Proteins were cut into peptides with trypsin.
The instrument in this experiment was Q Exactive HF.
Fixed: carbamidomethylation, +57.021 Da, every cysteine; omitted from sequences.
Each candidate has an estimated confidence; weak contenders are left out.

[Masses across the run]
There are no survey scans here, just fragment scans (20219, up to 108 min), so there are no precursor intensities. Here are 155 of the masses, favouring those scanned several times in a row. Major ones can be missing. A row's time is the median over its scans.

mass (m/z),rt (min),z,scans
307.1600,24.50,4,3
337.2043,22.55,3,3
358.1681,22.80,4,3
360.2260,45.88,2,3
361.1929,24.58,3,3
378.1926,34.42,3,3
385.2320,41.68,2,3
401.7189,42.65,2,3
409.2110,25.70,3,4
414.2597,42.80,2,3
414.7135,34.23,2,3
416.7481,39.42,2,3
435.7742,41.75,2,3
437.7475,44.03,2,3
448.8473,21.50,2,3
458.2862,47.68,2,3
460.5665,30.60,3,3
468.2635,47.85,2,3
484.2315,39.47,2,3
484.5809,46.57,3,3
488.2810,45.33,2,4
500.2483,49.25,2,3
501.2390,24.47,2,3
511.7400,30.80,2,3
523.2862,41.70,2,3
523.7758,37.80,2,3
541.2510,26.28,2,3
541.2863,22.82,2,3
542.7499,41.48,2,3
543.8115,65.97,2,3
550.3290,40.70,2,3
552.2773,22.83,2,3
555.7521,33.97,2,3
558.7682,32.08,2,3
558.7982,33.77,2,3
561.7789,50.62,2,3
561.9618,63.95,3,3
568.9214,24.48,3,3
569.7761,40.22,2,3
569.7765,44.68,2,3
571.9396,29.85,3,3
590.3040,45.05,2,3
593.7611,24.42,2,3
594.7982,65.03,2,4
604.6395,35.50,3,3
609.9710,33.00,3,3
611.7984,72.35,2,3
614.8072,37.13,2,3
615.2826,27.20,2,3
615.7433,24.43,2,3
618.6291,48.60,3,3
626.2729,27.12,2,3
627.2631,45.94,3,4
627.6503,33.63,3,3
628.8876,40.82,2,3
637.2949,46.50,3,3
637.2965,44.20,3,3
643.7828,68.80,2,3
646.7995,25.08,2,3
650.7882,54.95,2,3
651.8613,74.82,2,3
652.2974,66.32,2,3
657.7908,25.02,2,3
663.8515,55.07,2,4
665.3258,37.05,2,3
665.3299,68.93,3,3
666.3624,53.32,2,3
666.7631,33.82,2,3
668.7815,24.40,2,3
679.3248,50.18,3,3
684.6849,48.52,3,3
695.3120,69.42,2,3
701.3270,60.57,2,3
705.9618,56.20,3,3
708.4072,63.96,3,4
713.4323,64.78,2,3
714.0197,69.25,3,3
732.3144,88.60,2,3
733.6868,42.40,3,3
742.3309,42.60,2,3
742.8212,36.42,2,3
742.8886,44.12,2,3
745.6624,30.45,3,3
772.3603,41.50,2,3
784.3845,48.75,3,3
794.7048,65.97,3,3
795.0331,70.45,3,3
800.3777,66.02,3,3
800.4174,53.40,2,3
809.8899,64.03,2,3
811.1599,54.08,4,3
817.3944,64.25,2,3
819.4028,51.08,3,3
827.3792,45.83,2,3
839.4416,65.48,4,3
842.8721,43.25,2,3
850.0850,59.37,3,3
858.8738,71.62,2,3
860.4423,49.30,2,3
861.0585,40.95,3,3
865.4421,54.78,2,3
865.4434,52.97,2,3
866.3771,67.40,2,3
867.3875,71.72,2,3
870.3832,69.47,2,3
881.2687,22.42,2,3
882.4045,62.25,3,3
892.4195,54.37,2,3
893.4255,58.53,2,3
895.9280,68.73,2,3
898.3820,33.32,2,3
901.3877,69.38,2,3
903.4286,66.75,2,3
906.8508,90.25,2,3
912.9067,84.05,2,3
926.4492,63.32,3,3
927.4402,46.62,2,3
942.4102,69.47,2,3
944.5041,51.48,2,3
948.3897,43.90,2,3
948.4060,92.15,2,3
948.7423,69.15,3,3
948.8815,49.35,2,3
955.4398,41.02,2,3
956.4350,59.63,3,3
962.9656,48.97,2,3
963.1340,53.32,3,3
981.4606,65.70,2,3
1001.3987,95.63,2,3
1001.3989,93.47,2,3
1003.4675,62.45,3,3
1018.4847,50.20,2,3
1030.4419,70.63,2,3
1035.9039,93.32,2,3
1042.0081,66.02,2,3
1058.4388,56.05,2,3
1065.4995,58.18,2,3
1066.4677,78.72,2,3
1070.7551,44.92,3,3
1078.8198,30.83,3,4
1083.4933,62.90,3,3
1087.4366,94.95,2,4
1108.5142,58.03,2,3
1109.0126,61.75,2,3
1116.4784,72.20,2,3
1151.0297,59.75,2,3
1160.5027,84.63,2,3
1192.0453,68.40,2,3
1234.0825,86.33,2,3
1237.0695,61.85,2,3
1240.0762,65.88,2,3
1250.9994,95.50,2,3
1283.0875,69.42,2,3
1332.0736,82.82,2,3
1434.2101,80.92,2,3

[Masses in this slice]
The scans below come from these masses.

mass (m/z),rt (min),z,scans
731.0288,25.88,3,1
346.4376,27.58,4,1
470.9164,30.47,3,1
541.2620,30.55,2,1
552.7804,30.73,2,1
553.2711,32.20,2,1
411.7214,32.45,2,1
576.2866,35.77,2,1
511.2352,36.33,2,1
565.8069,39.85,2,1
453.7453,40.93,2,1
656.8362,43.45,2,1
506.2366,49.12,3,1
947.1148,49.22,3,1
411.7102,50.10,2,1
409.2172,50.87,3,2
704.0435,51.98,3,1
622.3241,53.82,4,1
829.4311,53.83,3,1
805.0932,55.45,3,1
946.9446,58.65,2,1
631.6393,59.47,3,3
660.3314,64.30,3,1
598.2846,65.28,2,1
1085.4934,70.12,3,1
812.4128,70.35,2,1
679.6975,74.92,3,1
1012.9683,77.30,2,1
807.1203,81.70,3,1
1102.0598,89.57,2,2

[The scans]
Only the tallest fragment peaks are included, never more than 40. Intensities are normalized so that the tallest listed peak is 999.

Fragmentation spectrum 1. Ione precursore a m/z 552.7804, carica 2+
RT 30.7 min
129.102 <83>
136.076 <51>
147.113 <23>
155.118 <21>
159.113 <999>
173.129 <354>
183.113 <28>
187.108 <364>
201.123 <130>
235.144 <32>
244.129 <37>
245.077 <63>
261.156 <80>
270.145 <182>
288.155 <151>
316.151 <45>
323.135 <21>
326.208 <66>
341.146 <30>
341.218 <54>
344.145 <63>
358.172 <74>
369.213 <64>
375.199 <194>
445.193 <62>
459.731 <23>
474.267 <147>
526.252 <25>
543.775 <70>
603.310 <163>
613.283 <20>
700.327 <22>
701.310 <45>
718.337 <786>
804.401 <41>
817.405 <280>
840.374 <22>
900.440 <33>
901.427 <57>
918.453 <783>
Sequences that fit:
1. SVTVDEVNNK (prob. 99%)
Explained peaks: y1-H2O (129.10), y1 (147.11), a2 (159.11), int. VT-CO (173.13), int. VT-H2O (183.11), b2 (187.11), int. VT (201.12), y2-NH3 (244.13), int. DE (245.08), y2 (261.16), b3-H2O (270.15), b3 (288.16), int. TVD (316.15), int. VDE (344.15), y3-NH3 (358.17), b4-H2O (369.21), y3 (375.20), int. TVDE (445.19), y8^2 (459.73), y4 (474.27), p-H2O^2 (543.78), y5 (603.31), b6-H2O (613.28), y6-H2O (700.33), y6-NH3 (701.31), y6 (718.34), y7 (817.41), y8-H2O (900.44), y8-NH3 (901.43), y8 (918.45)

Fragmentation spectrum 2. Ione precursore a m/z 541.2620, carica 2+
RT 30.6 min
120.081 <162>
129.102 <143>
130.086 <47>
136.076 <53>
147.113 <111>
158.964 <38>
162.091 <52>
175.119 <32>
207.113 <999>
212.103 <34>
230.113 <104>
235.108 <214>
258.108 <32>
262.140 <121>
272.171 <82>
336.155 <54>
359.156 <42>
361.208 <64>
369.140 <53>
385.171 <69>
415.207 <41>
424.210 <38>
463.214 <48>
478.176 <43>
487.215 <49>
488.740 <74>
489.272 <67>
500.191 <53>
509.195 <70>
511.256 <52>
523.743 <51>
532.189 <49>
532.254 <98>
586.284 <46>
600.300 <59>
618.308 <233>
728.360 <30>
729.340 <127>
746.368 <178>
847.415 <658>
Sequences that fit:
1. SFTQEQVDK (prob. 99%)
Explained peaks: F immonium (120.08), y1-H2O (129.10), y1-NH3 (130.09), y1 (147.11), a2 (207.11), int. TQ-H2O (212.10), int. TQ (230.11), b2 (235.11), int. QE (258.11), y2 (262.14), b3 (336.16), int. TQE (359.16), y3 (361.21), y7-H2O^2 (415.21), y7^2 (424.21), int. TQEQ (487.22), y8-H2O^2 (488.74), y4 (489.27), p-H2O^2 (532.25), y5-H2O (600.30), y5 (618.31), y6-H2O (728.36), y6-NH3 (729.34), y6 (746.37), y7 (847.42)

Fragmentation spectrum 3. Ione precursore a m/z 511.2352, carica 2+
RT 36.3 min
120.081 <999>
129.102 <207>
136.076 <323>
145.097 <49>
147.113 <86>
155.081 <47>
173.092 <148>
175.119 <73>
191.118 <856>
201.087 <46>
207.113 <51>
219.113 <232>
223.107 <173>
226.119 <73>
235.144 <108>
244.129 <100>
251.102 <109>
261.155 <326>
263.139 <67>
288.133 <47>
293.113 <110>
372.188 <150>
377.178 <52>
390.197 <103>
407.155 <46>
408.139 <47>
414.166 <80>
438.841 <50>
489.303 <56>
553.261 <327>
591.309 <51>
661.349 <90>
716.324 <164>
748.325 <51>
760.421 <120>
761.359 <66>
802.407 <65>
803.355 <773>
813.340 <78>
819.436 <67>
Sequences that fit:
1. AFSYYENK (prob. 99%)
Explained peaks: F immonium (120.08), y1-H2O (129.10), Y immonium (136.08), y1 (147.11), a2 (191.12), b2 (219.11), int. SY-CO (223.11), y2-NH3 (244.13), int. SY (251.10), y2 (261.16), b3-H2O (288.13), int. YE (293.11), y3-H2O (372.19), y3 (390.20), int. YEN (407.16), int. SYY (414.17), y4 (553.26), y5 (716.32), y6 (803.36)

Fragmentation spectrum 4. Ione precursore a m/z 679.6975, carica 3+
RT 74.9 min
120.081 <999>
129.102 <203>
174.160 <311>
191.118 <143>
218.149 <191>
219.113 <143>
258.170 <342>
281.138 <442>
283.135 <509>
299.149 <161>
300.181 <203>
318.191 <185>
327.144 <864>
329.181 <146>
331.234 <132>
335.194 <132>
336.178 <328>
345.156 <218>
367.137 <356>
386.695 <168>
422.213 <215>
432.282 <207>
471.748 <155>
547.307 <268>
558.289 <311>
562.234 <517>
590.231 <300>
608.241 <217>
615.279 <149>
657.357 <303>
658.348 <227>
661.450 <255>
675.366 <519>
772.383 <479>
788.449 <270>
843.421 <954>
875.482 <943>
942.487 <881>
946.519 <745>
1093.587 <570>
Sequences that fit:
1. KDATAAVDAVFASIQDTLAK selected as M+2 (prob. 99%)
Explained peaks: F immonium (120.08), y1-H2O (129.10), int. FA-CO (191.12), y2 (218.15), int. FA (219.11), b7^2 (329.18), y3 (331.23), b8^2 (386.70), b9^2 (422.21), y4 (432.28), b10^2 (471.75), y5 (547.31), b6 (558.29), b7 (657.36), y6 (675.37), b8 (772.38), y7 (788.45), b9 (843.42), y8 (875.48), b10 (942.49), y9 (946.52), y10 (1093.59)

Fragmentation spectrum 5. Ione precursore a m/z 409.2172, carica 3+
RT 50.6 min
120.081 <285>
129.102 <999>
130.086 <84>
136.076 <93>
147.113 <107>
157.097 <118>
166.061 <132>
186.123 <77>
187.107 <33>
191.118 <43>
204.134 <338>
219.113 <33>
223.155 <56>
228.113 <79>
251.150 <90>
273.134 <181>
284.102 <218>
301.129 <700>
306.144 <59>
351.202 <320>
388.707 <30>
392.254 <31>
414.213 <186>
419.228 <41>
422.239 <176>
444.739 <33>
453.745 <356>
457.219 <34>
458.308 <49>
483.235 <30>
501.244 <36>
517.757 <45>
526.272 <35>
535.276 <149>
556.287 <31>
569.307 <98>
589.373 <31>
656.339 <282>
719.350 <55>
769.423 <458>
Sequences that fit:
1. GVYHLSFAFGK (prob. 99%)
Explained peaks: F immonium (120.08), a2 (129.10), y1-NH3 (130.09), Y immonium (136.08), y1 (147.11), b2 (157.10), y2-H2O (186.12), y2-NH3 (187.11), int. FA-CO (191.12), y2 (204.13), int. FA (219.11), int. HL-CO (223.16), int. HL (251.15), int. YH-CO (273.13), int. YH (301.13), int. SFA (306.14), y3 (351.20), int. YHL (414.21), int. LSFA (419.23), y4 (422.24), y8-H2O^2 (444.74), y8^2 (453.75), b4 (457.22), int. YHLS (501.24), y9-H2O^2 (526.27), y9^2 (535.28), y5 (569.31), y6 (656.34), y7 (769.42)

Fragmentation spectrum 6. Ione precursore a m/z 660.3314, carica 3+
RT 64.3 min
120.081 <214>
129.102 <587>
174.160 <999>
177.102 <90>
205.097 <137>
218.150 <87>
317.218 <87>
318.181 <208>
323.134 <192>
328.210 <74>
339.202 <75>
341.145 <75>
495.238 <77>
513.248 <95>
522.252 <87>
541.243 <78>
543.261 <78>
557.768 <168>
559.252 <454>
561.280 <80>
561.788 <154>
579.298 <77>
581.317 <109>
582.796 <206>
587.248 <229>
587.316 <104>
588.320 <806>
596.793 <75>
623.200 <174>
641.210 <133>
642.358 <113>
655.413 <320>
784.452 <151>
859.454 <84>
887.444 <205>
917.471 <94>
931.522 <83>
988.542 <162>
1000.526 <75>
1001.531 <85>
Sequences that fit:
1. EGATVTGLDM(+15.99)GFEPLQVAK (prob. 90%)
Explained peaks: F immonium (120.08), y1-H2O (129.10), y2 (218.15), y3 (317.22), y6^2 (328.21), b4-H2O (341.15), y6 (655.41), y7 (784.45), y8 (931.52), y9 (988.54)

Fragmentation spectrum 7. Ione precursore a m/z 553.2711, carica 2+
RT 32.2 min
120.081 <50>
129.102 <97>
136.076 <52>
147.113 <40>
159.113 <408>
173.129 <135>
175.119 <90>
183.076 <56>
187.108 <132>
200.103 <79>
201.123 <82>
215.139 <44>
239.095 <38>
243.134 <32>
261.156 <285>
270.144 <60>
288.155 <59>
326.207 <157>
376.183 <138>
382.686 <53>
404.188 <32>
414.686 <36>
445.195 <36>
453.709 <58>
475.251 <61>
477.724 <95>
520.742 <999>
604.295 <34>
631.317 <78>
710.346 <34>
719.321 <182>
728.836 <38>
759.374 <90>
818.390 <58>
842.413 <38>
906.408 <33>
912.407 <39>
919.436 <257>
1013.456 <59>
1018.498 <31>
Against scan 1, this peptide measures about 0.98 Da heavier. Shared peaks include that scan's b2, b3, y1 and y2. Moved by the same mass: that scan's y3 to 376.18, y4 to 475.25, y5 to 604.30, y6 to 719.32, y7 to 818.39.
Sequences that fit:
1. SVTVDEVN(+0.98)NK (prob. 95%)
Explained peaks: y1-H2O (129.10), y1 (147.11), a2 (159.11), b2 (187.11), y2 (261.16), b3-H2O (270.14), b3 (288.16), y3 (376.18), int. TVDE (445.20), y4 (475.25), y5 (604.30), y6 (719.32), y7 (818.39), y8 (919.44), y9 (1018.50)

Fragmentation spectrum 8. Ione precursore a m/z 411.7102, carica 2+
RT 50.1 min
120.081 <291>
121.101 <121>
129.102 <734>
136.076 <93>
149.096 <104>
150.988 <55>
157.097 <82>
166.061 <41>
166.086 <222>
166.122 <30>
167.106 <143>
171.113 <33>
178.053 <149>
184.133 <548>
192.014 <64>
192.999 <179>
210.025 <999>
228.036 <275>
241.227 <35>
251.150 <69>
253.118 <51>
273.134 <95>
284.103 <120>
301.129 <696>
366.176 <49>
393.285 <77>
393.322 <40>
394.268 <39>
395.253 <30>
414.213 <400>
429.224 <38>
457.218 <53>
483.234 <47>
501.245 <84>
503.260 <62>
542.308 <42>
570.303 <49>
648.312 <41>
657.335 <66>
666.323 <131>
Against scan 5, the neutral mass is about 403.22 Da lighter. Shared peaks include that scan's b2 and b4. Shifted by that mass: that scan's y5 to 166.09 (y1 here), y6 to 253.12 (y2 here).
Sequences that fit:
1. GVYHLSF (prob. 80%)
Explained peaks: F immonium (120.08), a2 (129.10), Y immonium (136.08), b2 (157.10), y1 (166.09), y2 (253.12), int. YHL (414.21), a4 (429.22), b4 (457.22), int. YHLS (501.25), y4 (503.26), a5 (542.31), b5 (570.30), y5-H2O (648.31), b6 (657.34), y5 (666.32)

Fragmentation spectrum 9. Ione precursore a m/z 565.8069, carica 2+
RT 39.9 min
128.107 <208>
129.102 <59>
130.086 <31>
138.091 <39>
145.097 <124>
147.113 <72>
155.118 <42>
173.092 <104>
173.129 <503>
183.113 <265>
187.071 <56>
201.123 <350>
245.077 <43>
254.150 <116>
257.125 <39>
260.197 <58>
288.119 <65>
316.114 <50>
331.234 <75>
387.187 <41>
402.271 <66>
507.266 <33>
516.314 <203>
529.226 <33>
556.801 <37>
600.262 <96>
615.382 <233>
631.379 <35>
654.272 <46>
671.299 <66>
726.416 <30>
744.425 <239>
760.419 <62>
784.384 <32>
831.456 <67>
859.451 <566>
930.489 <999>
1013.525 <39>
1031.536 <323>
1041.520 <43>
Sequences that fit:
1. VTADEVNAAIK (prob. 99%)
Explained peaks: y1-H2O (129.10), y1-NH3 (130.09), int. TA-CO (145.10), y1 (147.11), int. TA (173.09), a2 (173.13), b2-H2O (183.11), int. AD (187.07), b2 (201.12), int. DE (245.08), b3-H2O (254.15), int. NAA (257.13), y2 (260.20), int. TAD (288.12), int. ADE (316.11), y3 (331.23), b4 (387.19), y4 (402.27), y10-H2O^2 (507.27), y5 (516.31), p-H2O^2 (556.80), y6 (615.38), y7-H2O (726.42), y7 (744.43), y8 (859.45), y9 (930.49), y10-H2O (1013.53), y10 (1031.54)

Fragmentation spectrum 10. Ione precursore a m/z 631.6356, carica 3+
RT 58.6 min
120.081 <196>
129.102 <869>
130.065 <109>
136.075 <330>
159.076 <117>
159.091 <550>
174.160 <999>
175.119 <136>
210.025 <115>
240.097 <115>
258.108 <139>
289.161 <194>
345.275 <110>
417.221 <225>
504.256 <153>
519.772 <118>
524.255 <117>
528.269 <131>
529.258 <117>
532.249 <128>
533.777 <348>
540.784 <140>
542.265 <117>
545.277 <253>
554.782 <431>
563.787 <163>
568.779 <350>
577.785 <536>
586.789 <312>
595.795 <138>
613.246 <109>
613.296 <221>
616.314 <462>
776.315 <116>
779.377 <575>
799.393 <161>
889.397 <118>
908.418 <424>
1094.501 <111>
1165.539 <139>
Sequences that fit:
1. SAEQLAQAWEYAQQGGR (prob. 99%)
Explained peaks: Y immonium (136.08), b2 (159.08), W immonium (159.09), y1 (175.12), y3 (289.16), y4 (417.22), b5 (529.26), y5 (545.28), y6 (616.31), y7 (779.38), b8 (799.39), y8 (908.42), y9 (1094.50), y10 (1165.54)

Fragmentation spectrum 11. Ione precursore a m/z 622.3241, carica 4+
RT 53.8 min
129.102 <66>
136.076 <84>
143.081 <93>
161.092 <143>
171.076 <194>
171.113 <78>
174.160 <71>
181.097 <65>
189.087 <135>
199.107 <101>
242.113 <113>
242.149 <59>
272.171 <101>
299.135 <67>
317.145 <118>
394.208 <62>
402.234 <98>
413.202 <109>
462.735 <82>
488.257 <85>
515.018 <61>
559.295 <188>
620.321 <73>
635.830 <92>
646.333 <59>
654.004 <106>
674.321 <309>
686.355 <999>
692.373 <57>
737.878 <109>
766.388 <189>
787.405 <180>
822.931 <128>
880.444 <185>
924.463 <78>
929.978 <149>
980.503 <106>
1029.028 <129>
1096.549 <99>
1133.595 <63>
Sequences that fit:
1. STAGLPTVDLGHQITAHIDAGAGQR (prob. 99%)
Explained peaks: a2 (161.09), b2-H2O (171.08), int. GL (171.11), int. PT-H2O (181.10), b2 (189.09), int. PT (199.11), b3-H2O (242.11), int. QI (242.15), b4-H2O (299.14), b4 (317.15), y8^2 (394.21), int. PTVD (413.20), y9^2 (462.74), y5 (488.26), y6 (559.30), y18^3 (620.32), y19^3 (654.00), y7 (674.32), y20^3 (686.36), y14^2 (737.88), y15^2 (766.39), y8 (787.41), y16^2 (822.93), y17^2 (880.44), y9 (924.46), y18^2 (929.98), y19^2 (980.50), y20^2 (1029.03), y11 (1096.55)

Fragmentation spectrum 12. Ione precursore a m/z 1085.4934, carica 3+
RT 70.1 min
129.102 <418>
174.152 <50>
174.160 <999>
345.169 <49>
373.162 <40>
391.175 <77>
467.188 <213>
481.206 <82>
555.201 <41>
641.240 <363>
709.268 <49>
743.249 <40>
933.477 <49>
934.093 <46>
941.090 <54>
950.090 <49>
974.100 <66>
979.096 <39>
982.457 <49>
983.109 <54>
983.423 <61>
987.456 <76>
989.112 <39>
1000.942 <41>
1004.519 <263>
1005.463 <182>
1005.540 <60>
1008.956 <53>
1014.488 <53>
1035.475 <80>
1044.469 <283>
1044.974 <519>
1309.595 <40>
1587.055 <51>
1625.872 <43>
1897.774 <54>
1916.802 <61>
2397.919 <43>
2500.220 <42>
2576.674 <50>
Sequences that fit: no confident match

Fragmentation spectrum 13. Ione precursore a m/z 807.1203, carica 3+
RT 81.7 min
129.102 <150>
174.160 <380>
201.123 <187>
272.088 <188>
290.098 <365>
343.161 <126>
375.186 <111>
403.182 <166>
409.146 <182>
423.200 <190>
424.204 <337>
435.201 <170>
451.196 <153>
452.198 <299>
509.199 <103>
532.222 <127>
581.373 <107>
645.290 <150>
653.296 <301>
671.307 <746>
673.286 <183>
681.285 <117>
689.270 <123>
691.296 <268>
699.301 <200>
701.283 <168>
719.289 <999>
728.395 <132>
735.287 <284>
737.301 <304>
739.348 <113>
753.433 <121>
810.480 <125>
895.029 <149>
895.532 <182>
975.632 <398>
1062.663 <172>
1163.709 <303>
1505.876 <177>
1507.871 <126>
Sequences that fit:
1. SSDIEVVAINDLTSPALLAHLLK (prob. 90%)
Explained peaks: y1-H2O (129.10), b3-H2O (272.09), b3 (290.10), int. IND (343.16), a4 (375.19), b4 (403.18), b5 (532.22), y5 (581.37), y14^2 (753.43), y17^2 (895.03), y17^2 13C (895.53), y9 (975.63), y10 (1062.66), y11 (1163.71), y14 (1505.88)

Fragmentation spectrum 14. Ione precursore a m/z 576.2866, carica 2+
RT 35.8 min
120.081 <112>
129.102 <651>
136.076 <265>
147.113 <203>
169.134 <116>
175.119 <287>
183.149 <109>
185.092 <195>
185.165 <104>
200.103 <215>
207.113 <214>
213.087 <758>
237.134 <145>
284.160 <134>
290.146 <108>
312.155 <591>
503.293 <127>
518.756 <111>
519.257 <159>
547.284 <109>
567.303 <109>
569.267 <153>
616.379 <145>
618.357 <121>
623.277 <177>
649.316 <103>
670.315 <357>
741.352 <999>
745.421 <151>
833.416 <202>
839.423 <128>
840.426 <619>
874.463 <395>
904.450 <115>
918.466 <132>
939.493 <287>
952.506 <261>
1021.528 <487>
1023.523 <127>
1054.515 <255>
Sequences that fit:
1. PDVVATSGSYR (prob. 99%)
Explained peaks: Y immonium (136.08), y1 (175.12), a2 (185.09), b2 (213.09), a3 (284.16), b3 (312.16), y10-H2O^2 (518.76), y5 (569.27), y6 (670.32), y7 (741.35), y8 (840.43), y9 (939.49), y10 (1054.52)

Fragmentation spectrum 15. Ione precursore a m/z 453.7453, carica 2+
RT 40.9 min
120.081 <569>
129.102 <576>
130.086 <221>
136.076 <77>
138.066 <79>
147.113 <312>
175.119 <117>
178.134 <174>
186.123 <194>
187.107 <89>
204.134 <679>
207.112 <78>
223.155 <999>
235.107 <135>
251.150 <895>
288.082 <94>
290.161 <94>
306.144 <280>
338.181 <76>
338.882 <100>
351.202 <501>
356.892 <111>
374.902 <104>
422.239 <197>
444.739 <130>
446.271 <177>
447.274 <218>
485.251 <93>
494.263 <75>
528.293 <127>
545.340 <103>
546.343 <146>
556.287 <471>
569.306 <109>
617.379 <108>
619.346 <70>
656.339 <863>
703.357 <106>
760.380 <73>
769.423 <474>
Compared with scan 5, the neutral mass is about 319.15 Da lighter. Recurring here: that scan's y1, y2, y3, y4, y5, y6 and y7.
Sequences that fit:
1. HLSFAFGK (prob. 99%)
Explained peaks: F immonium (120.08), y1-H2O (129.10), y1-NH3 (130.09), y1 (147.11), y2-H2O (186.12), y2-NH3 (187.11), y2 (204.13), int. SF-CO (207.11), a2 (223.16), int. SF (235.11), b2 (251.15), int. SFA (306.14), b3 (338.18), y3 (351.20), y4 (422.24), p-H2O^2 (444.74), b4 (485.25), a5 (528.29), b5 (556.29), y5 (569.31), y6 (656.34), b6 (703.36), b7 (760.38), y7 (769.42)

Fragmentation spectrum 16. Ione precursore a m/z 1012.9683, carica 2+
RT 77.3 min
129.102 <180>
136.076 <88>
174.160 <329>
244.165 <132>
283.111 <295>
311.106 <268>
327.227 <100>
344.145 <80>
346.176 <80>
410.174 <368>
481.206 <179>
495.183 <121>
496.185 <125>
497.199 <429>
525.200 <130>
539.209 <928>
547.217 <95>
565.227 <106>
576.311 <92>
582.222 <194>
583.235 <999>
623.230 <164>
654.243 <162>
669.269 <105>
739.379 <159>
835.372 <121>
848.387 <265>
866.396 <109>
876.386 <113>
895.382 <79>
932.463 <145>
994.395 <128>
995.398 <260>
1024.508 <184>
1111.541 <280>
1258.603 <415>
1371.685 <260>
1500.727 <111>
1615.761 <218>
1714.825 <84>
Sequences that fit:
1. M(+15.99)YVDEIFSGLDYANFPK (prob. 99%)
Explained peaks: y1-H2O (129.10), Y immonium (136.08), y2 (244.17), a2 (283.11), b2 (311.11), int. VDE (344.15), b3-CH4SO (346.18), b3 (410.17), b4 (525.20), y5 (576.31), b5 (654.24), y6 (739.38), y9 (1024.51), y10 (1111.54), y11 (1258.60), y12 (1371.69), y13 (1500.73), y14 (1615.76), y15 (1714.83)

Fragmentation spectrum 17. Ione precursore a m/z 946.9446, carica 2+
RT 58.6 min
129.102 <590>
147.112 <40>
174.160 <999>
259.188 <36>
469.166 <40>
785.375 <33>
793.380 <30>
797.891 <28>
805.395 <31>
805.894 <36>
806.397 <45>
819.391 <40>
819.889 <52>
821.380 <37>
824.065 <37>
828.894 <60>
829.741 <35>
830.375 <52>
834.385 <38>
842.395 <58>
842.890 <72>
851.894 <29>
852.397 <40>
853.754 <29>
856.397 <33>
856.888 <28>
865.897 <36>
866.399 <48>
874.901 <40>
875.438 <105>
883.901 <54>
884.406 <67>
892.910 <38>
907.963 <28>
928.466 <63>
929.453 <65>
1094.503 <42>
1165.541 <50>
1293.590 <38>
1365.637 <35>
Sequences that fit:
1. SAEQLAQAWEYAQQGGR (prob. 60%)
Explained peaks: y9 (1094.50), y10 (1165.54), y11 (1293.59)

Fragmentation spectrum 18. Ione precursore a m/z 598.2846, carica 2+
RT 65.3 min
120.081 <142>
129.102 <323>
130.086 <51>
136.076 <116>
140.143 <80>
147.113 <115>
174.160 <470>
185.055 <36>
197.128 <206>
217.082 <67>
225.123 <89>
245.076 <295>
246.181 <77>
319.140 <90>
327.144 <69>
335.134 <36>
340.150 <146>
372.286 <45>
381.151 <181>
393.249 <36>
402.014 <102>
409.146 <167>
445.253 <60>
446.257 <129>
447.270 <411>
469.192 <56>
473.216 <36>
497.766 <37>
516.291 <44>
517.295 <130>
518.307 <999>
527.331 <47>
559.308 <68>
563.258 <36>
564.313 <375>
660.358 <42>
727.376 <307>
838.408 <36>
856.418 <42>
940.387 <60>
Sequences that fit:
1. (-17.03)-QIDEYGNFVK (prob. 99%)
Explained peaks: F immonium (120.08), y1-H2O (129.10), y1-NH3 (130.09), Y immonium (136.08), y1 (147.11), a2 (197.13), b2 (225.12), y2 (246.18), int. GNF (319.14), int. YGN (335.13), b3 (340.15), y3 (393.25), b4 (469.19), y5 (564.31), y6 (727.38), y7-H2O (838.41), y7 (856.42)

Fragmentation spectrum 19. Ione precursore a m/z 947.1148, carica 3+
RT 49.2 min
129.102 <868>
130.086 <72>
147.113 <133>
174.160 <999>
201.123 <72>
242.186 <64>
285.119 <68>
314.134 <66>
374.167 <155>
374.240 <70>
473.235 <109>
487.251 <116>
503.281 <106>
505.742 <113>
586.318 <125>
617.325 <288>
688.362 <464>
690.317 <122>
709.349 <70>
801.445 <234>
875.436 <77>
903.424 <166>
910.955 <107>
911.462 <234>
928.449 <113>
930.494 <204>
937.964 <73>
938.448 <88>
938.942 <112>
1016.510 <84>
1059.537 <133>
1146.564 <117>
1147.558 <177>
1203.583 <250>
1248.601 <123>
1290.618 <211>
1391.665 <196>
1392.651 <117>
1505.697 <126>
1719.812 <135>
Sequences that fit:
1. ISGSAAVEETTATTETSGSEELANEQVK (prob. 99%)
Explained peaks: y1-H2O (129.10), y1-NH3 (130.09), y1 (147.11), b2 (201.12), y3 (374.24), b6 (487.25), y4 (503.28), b7 (586.32), y5 (617.33), y6 (688.36), y7 (801.45), y8 (930.49), y18-H2O^2 (938.94), y9 (1059.54), y10 (1146.56), y11 (1203.58), y12 (1290.62), y13 (1391.67)

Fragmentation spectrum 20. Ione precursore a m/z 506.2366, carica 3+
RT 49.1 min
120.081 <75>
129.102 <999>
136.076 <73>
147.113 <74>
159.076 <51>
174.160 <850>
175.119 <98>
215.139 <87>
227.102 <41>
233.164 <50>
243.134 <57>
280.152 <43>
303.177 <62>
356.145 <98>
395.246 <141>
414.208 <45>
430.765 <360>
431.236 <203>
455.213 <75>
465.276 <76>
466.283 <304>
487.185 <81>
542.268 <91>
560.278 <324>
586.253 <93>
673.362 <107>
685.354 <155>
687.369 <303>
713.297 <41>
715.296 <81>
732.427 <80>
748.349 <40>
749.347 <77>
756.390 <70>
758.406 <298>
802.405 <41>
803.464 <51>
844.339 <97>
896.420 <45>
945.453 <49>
Sequences that fit:
1. MPEEVEELEQQR (prob. 99%)
Explained peaks: y1 (175.12), y2 (303.18), int. PEE (356.15), y3-NH3 (414.21), y3 (431.24), int. PEEV (455.21), b4 (487.19), y4-H2O (542.27), y4 (560.28), b5 (586.25), y5 (673.36), int. PEEVEE (713.30), b6 (715.30), y6 (802.41), b7 (844.34)

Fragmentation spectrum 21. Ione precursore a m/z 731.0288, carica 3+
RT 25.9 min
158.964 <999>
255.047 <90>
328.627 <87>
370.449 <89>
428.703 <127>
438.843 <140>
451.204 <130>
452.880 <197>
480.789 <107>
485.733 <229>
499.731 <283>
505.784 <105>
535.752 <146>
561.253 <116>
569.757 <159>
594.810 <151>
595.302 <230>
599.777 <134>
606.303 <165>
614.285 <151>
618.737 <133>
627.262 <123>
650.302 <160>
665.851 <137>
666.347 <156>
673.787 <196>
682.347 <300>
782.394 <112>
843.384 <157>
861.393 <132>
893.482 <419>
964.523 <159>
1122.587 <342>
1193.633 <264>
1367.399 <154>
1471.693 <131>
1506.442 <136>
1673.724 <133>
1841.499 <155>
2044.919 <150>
Sequences that fit:
1. GAAGGHTATHHASAAPARPQPVE (prob. 90%)
Explained peaks: b6 (451.20), b11^2 (499.73), b13-H2O^2 (569.76), b14^2 (614.29), y13^2 (665.85), y13^2 13C (666.35), b10-H2O (843.38), b10 (861.39), y8 (893.48), y9 (964.52), y11 (1122.59), y12 (1193.63)

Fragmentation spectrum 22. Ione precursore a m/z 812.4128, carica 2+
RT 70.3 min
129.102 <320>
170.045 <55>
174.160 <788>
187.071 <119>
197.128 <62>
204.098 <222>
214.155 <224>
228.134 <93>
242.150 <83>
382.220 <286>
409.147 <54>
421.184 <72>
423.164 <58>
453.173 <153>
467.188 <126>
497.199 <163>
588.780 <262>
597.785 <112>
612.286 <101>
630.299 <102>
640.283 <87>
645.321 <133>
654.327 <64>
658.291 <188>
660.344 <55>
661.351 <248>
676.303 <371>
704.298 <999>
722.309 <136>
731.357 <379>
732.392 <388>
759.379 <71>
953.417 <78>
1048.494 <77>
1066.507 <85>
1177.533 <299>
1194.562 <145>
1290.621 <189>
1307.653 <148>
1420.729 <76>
Sequences that fit:
1. QISEELHLDEILNA (prob. 70%)
Explained peaks: y2-NH3 (187.07), y2 (204.10), a2 (214.16), b2 (242.15), b10-H2O^2 (588.78), b10^2 (597.79), b11-H2O^2 (645.32), b11^2 (654.33), b13-NH3^2 (759.38), b9-NH3 (1048.49), b10-NH3 (1177.53), b10 (1194.56), b11-NH3 (1290.62), b11 (1307.65), b12 (1420.73)

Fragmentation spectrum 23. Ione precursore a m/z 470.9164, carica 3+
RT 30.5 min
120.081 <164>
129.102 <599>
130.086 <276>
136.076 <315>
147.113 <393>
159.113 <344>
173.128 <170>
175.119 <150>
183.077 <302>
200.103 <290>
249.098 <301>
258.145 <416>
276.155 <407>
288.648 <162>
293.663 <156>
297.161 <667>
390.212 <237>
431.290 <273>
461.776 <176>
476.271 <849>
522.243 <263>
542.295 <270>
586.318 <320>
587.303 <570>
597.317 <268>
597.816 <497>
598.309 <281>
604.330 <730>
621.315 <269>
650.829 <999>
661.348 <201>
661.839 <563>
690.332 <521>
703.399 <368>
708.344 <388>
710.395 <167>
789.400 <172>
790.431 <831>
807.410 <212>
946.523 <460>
Sequences that fit:
1. AQQHGVSVQSIEK (prob. 99%)
Explained peaks: y1-H2O (129.10), y1-NH3 (130.09), y1 (147.11), b2-NH3 (183.08), b2 (200.10), y2-H2O (258.15), y2 (276.16), y5-H2O^2 (293.66), y4 (476.27), b5 (522.24), y10^2 (542.30), y5-H2O (586.32), y5-NH3 (587.30), y11-H2O^2 (597.32), y11-NH3^2 (597.82), y5 (604.33), b6 (621.32), y12-H2O^2 (661.35), y12-NH3^2 (661.84), b7-H2O (690.33), y6 (703.40), b7 (708.34), b8-H2O (789.40), y7 (790.43), b8 (807.41), y9 (946.52)

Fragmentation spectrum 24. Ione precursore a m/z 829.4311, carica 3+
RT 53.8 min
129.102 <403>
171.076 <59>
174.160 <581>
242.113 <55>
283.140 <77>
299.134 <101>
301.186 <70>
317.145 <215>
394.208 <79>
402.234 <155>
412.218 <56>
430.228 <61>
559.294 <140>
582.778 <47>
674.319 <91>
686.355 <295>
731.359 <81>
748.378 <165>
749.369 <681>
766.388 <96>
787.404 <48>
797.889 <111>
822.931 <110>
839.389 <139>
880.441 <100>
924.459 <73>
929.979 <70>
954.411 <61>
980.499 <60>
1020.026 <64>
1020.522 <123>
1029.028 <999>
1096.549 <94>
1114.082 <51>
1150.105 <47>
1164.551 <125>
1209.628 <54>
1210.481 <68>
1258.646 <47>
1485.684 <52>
Same neutral mass as scan 11, at another charge and at about the same time. Shared peaks include that scan's y9, y11, y15^2, y16^2, y17^2, y18^2, y19^2 and y20^2.
Sequences that fit:
1. STAGLPTVDLGHQITAHIDAGAGQR (prob. 99%)
Explained peaks: b2-H2O (171.08), b3-H2O (242.11), b4-H2O (299.13), b4 (317.15), y8^2 (394.21), a5 (402.23), b5-H2O (412.22), b5 (430.23), y6 (559.29), y7 (674.32), y15^2 (766.39), y8 (787.40), y16^2 (822.93), y17^2 (880.44), y9 (924.46), y18^2 (929.98), y19^2 (980.50), y20-NH3^2 (1020.52), y20^2 (1029.03), y11 (1096.55), y22^2 (1114.08), y12 (1209.63)
Likely also present: LVTVTPGNPGTPGQPIDPDNPDGPK, charge 3, m/z 828.42; its peaks: y3 (301.19), y8 (839.39), y9 (954.41), y11 (1164.55)

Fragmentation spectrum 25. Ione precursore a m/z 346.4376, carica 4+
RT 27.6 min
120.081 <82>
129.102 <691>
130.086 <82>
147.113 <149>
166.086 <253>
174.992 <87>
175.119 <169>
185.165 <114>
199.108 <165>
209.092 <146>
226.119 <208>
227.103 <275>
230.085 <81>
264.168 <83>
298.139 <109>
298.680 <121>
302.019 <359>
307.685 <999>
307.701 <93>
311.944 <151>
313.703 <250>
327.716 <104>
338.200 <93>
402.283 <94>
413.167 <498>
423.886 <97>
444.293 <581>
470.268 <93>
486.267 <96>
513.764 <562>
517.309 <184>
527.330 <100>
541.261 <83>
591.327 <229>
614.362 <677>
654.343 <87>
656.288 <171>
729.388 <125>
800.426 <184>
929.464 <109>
Sequences that fit:
1. IDKPEADPDRVK (prob. 99%)
Explained peaks: y1-H2O (129.10), y1-NH3 (130.09), y1 (147.11), int. PEA (298.14), y5-H2O^2 (298.68), y5^2 (307.69), y3 (402.28), int. PEAD (413.17), y11^3 (423.89), y9^2 (513.76), y4 (517.31), y5 (614.36), b6 (654.34), y6 (729.39), y7 (800.43), y8 (929.46)

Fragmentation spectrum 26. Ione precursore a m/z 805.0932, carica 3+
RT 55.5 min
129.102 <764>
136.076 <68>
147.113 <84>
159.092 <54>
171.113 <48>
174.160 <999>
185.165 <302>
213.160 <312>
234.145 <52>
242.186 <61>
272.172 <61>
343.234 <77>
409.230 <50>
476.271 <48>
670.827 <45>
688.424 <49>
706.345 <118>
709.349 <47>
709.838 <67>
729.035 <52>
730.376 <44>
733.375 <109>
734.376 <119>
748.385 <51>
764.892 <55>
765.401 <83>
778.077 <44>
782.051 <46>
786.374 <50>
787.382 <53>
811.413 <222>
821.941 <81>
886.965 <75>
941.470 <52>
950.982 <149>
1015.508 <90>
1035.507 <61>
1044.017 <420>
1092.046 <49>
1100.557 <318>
Sequences that fit: unidentified

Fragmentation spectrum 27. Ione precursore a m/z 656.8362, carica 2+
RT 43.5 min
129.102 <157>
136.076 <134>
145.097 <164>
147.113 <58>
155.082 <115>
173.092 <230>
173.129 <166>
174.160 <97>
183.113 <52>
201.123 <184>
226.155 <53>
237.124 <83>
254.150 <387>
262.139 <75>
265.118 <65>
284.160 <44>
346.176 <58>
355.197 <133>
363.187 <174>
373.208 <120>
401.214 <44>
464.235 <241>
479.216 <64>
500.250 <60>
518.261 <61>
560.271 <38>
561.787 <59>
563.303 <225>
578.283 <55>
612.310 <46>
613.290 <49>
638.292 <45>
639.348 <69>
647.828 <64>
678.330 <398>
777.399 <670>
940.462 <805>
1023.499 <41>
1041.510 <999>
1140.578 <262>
Sequences that fit:
1. ATVTYVDVTTDK (prob. 99%)
Explained peaks: y1-H2O (129.10), Y immonium (136.08), a2 (145.10), y1 (147.11), b2-H2O (155.08), b2 (173.09), int. TV-CO (173.13), int. TV-H2O (183.11), int. TV (201.12), int. TY-CO (237.12), b3-H2O (254.15), y2 (262.14), int. TY (265.12), b4-H2O (355.20), y3 (363.19), b4 (373.21), y4 (464.24), int. TYVD (479.22), b5-H2O (518.26), y10-H2O^2 (561.79), y5 (563.30), y11-H2O^2 (612.31), p-H2O^2 (647.83), y6 (678.33), y7 (777.40), y8 (940.46), y9-H2O (1023.50), y9 (1041.51), y10 (1140.58)

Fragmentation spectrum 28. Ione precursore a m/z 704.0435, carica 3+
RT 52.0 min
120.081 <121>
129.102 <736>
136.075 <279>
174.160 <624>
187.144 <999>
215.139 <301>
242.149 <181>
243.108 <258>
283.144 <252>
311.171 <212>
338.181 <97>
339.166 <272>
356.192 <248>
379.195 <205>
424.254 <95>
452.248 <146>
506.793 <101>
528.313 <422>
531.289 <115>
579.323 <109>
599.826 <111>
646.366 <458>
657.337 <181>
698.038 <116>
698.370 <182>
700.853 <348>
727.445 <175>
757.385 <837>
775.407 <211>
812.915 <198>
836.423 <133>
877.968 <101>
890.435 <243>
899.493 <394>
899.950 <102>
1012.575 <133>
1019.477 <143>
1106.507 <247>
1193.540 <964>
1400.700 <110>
Sequences that fit:
1. QNILQISN(+0.98)GEIGDAKPGVAGK (prob. 99%)
Explained peaks: y1-H2O (129.10), int. LQ (242.15), b2 (243.11), b3-H2O (338.18), b3-NH3 (339.17), b3 (356.19), b4-NH3 (452.25), y11^2 (506.79), y6 (528.31), b5-H2O (579.32), y13^2 (599.83), y14^2 (657.34), p-H2O^3 (698.04), p-NH3^3 (698.37), y15^2 (700.85), y8 (727.45), y17-NH3^2 (812.92), y18^2 (877.97), y10 (899.49), y11 (1012.58), y15 (1400.70)

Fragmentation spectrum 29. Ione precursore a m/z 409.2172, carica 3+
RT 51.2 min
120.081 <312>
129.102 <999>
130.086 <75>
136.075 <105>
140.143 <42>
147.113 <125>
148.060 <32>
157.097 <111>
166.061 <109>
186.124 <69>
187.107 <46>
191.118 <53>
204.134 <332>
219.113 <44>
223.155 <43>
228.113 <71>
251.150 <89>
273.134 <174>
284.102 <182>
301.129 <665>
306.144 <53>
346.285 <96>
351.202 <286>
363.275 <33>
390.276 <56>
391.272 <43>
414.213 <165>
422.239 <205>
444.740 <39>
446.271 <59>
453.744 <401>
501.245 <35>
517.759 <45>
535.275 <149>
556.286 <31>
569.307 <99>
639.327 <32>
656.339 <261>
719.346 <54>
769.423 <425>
Same precursor as scan 5. Shared peaks include that scan's y2, y3, y4, y5, y6, y7, y8^2 and y9^2.
Sequences that fit:
1. GVYHLSFAFGK (prob. 99%)
Explained peaks: F immonium (120.08), a2 (129.10), y1-NH3 (130.09), Y immonium (136.08), y1 (147.11), b2 (157.10), y2-H2O (186.12), y2-NH3 (187.11), int. FA-CO (191.12), y2 (204.13), int. FA (219.11), int. HL-CO (223.16), int. HL (251.15), int. YH-CO (273.13), int. YH (301.13), int. SFA (306.14), y3 (351.20), int. YHL (414.21), y4 (422.24), y8-H2O^2 (444.74), y8^2 (453.74), int. YHLS (501.25), y9^2 (535.28), y5 (569.31), b6-H2O (639.33), y6 (656.34), y7 (769.42)

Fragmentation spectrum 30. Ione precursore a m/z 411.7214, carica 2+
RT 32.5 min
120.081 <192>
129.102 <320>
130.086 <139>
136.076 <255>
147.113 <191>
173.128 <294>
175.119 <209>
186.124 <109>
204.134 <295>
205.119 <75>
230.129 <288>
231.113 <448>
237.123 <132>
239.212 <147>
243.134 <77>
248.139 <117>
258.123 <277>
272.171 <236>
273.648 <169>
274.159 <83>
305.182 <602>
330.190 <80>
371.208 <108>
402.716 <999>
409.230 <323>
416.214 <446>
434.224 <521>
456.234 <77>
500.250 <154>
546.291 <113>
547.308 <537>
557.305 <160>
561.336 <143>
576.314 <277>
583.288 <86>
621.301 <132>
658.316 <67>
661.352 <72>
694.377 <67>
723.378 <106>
Sequences that fit:
1. QFIETGK (prob. 99%)
Explained peaks: F immonium (120.08), y1-H2O (129.10), y1-NH3 (130.09), y1 (147.11), y2-H2O (186.12), y2 (204.13), int. IE (243.13), a2 (248.14), b2-H2O (258.12), y5^2 (274.16), y3 (305.18), b3-H2O (371.21), p-H2O^2 (402.72), y4-H2O (416.21), y4 (434.22), b4-H2O (500.25), y5 (547.31), b6-H2O (658.32), y6 (694.38)

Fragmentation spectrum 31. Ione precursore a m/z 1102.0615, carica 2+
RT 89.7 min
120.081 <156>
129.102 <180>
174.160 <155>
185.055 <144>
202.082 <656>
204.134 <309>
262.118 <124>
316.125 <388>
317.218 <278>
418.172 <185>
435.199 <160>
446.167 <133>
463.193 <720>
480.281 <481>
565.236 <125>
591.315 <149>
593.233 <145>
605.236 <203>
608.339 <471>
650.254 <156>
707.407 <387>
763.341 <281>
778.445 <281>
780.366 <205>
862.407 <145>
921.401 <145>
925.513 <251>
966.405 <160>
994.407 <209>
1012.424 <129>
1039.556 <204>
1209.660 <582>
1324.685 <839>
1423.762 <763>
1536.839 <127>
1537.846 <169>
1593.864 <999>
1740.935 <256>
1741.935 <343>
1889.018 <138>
Sequences that fit:
1. NSNFFGLVDGLNFAVQYLGK (prob. 99%)
Explained peaks: F immonium (120.08), y1-H2O (129.10), b2-NH3 (185.06), b2 (202.08), y2 (204.13), int. NF (262.12), b3 (316.13), y3 (317.22), a4 (435.20), b4-NH3 (446.17), b4 (463.19), y4 (480.28), y5-NH3 (591.32), b5-NH3 (593.23), y5 (608.34), b6-NH3 (650.25), y6 (707.41), b7-NH3 (763.34), y7 (778.45), b7 (780.37), b8-NH3 (862.41), y8 (925.51), y9 (1039.56), y11 (1209.66), y12 (1324.69), y13 (1423.76), y14 (1536.84), y14 13C (1537.85), y15 (1593.86), y16 (1740.94), y16 13C (1741.94)

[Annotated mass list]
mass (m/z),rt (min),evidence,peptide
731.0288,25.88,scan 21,GAAGGHTATHHASAAPARPQPVE
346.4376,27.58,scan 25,IDKPEADPDRVK
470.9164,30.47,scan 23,AQQHGVSVQSIEK
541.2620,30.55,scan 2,SFTQEQVDK
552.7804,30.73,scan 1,SVTVDEVNNK
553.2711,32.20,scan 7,SVTVDEVN(+0.98)NK
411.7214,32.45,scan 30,QFIETGK
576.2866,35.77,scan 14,PDVVATSGSYR
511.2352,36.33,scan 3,AFSYYENK
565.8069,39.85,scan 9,VTADEVNAAIK
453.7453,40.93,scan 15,HLSFAFGK
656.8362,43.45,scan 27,ATVTYVDVTTDK
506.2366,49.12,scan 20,MPEEVEELEQQR
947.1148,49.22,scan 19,ISGSAAVEETTATTETSGSEELANEQVK
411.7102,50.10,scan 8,GVYHLSF (uncertain)
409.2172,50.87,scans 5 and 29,GVYHLSFAFGK
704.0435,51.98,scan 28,QNILQISN(+0.98)GEIGDAKPGVAGK
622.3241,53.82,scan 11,STAGLPTVDLGHQITAHIDAGAGQR
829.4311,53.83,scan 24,STAGLPTVDLGHQITAHIDAGAGQR
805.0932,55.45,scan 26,not assigned
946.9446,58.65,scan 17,SAEQLAQAWEYAQQGGR (uncertain)
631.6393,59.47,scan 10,SAEQLAQAWEYAQQGGR
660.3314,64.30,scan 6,EGATVTGLDM(+15.99)GFEPLQVAK
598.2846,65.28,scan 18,(-17.03)-QIDEYGNFVK
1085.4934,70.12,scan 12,not assigned
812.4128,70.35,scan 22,QISEELHLDEILNA (uncertain)
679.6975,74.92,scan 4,KDATAAVDAVFASIQDTLAK selected as M+2
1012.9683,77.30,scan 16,M(+15.99)YVDEIFSGLDYANFPK
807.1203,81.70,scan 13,SSDIEVVAINDLTSPALLAHLLK
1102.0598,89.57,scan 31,NSNFFGLVDGLNFAVQYLGK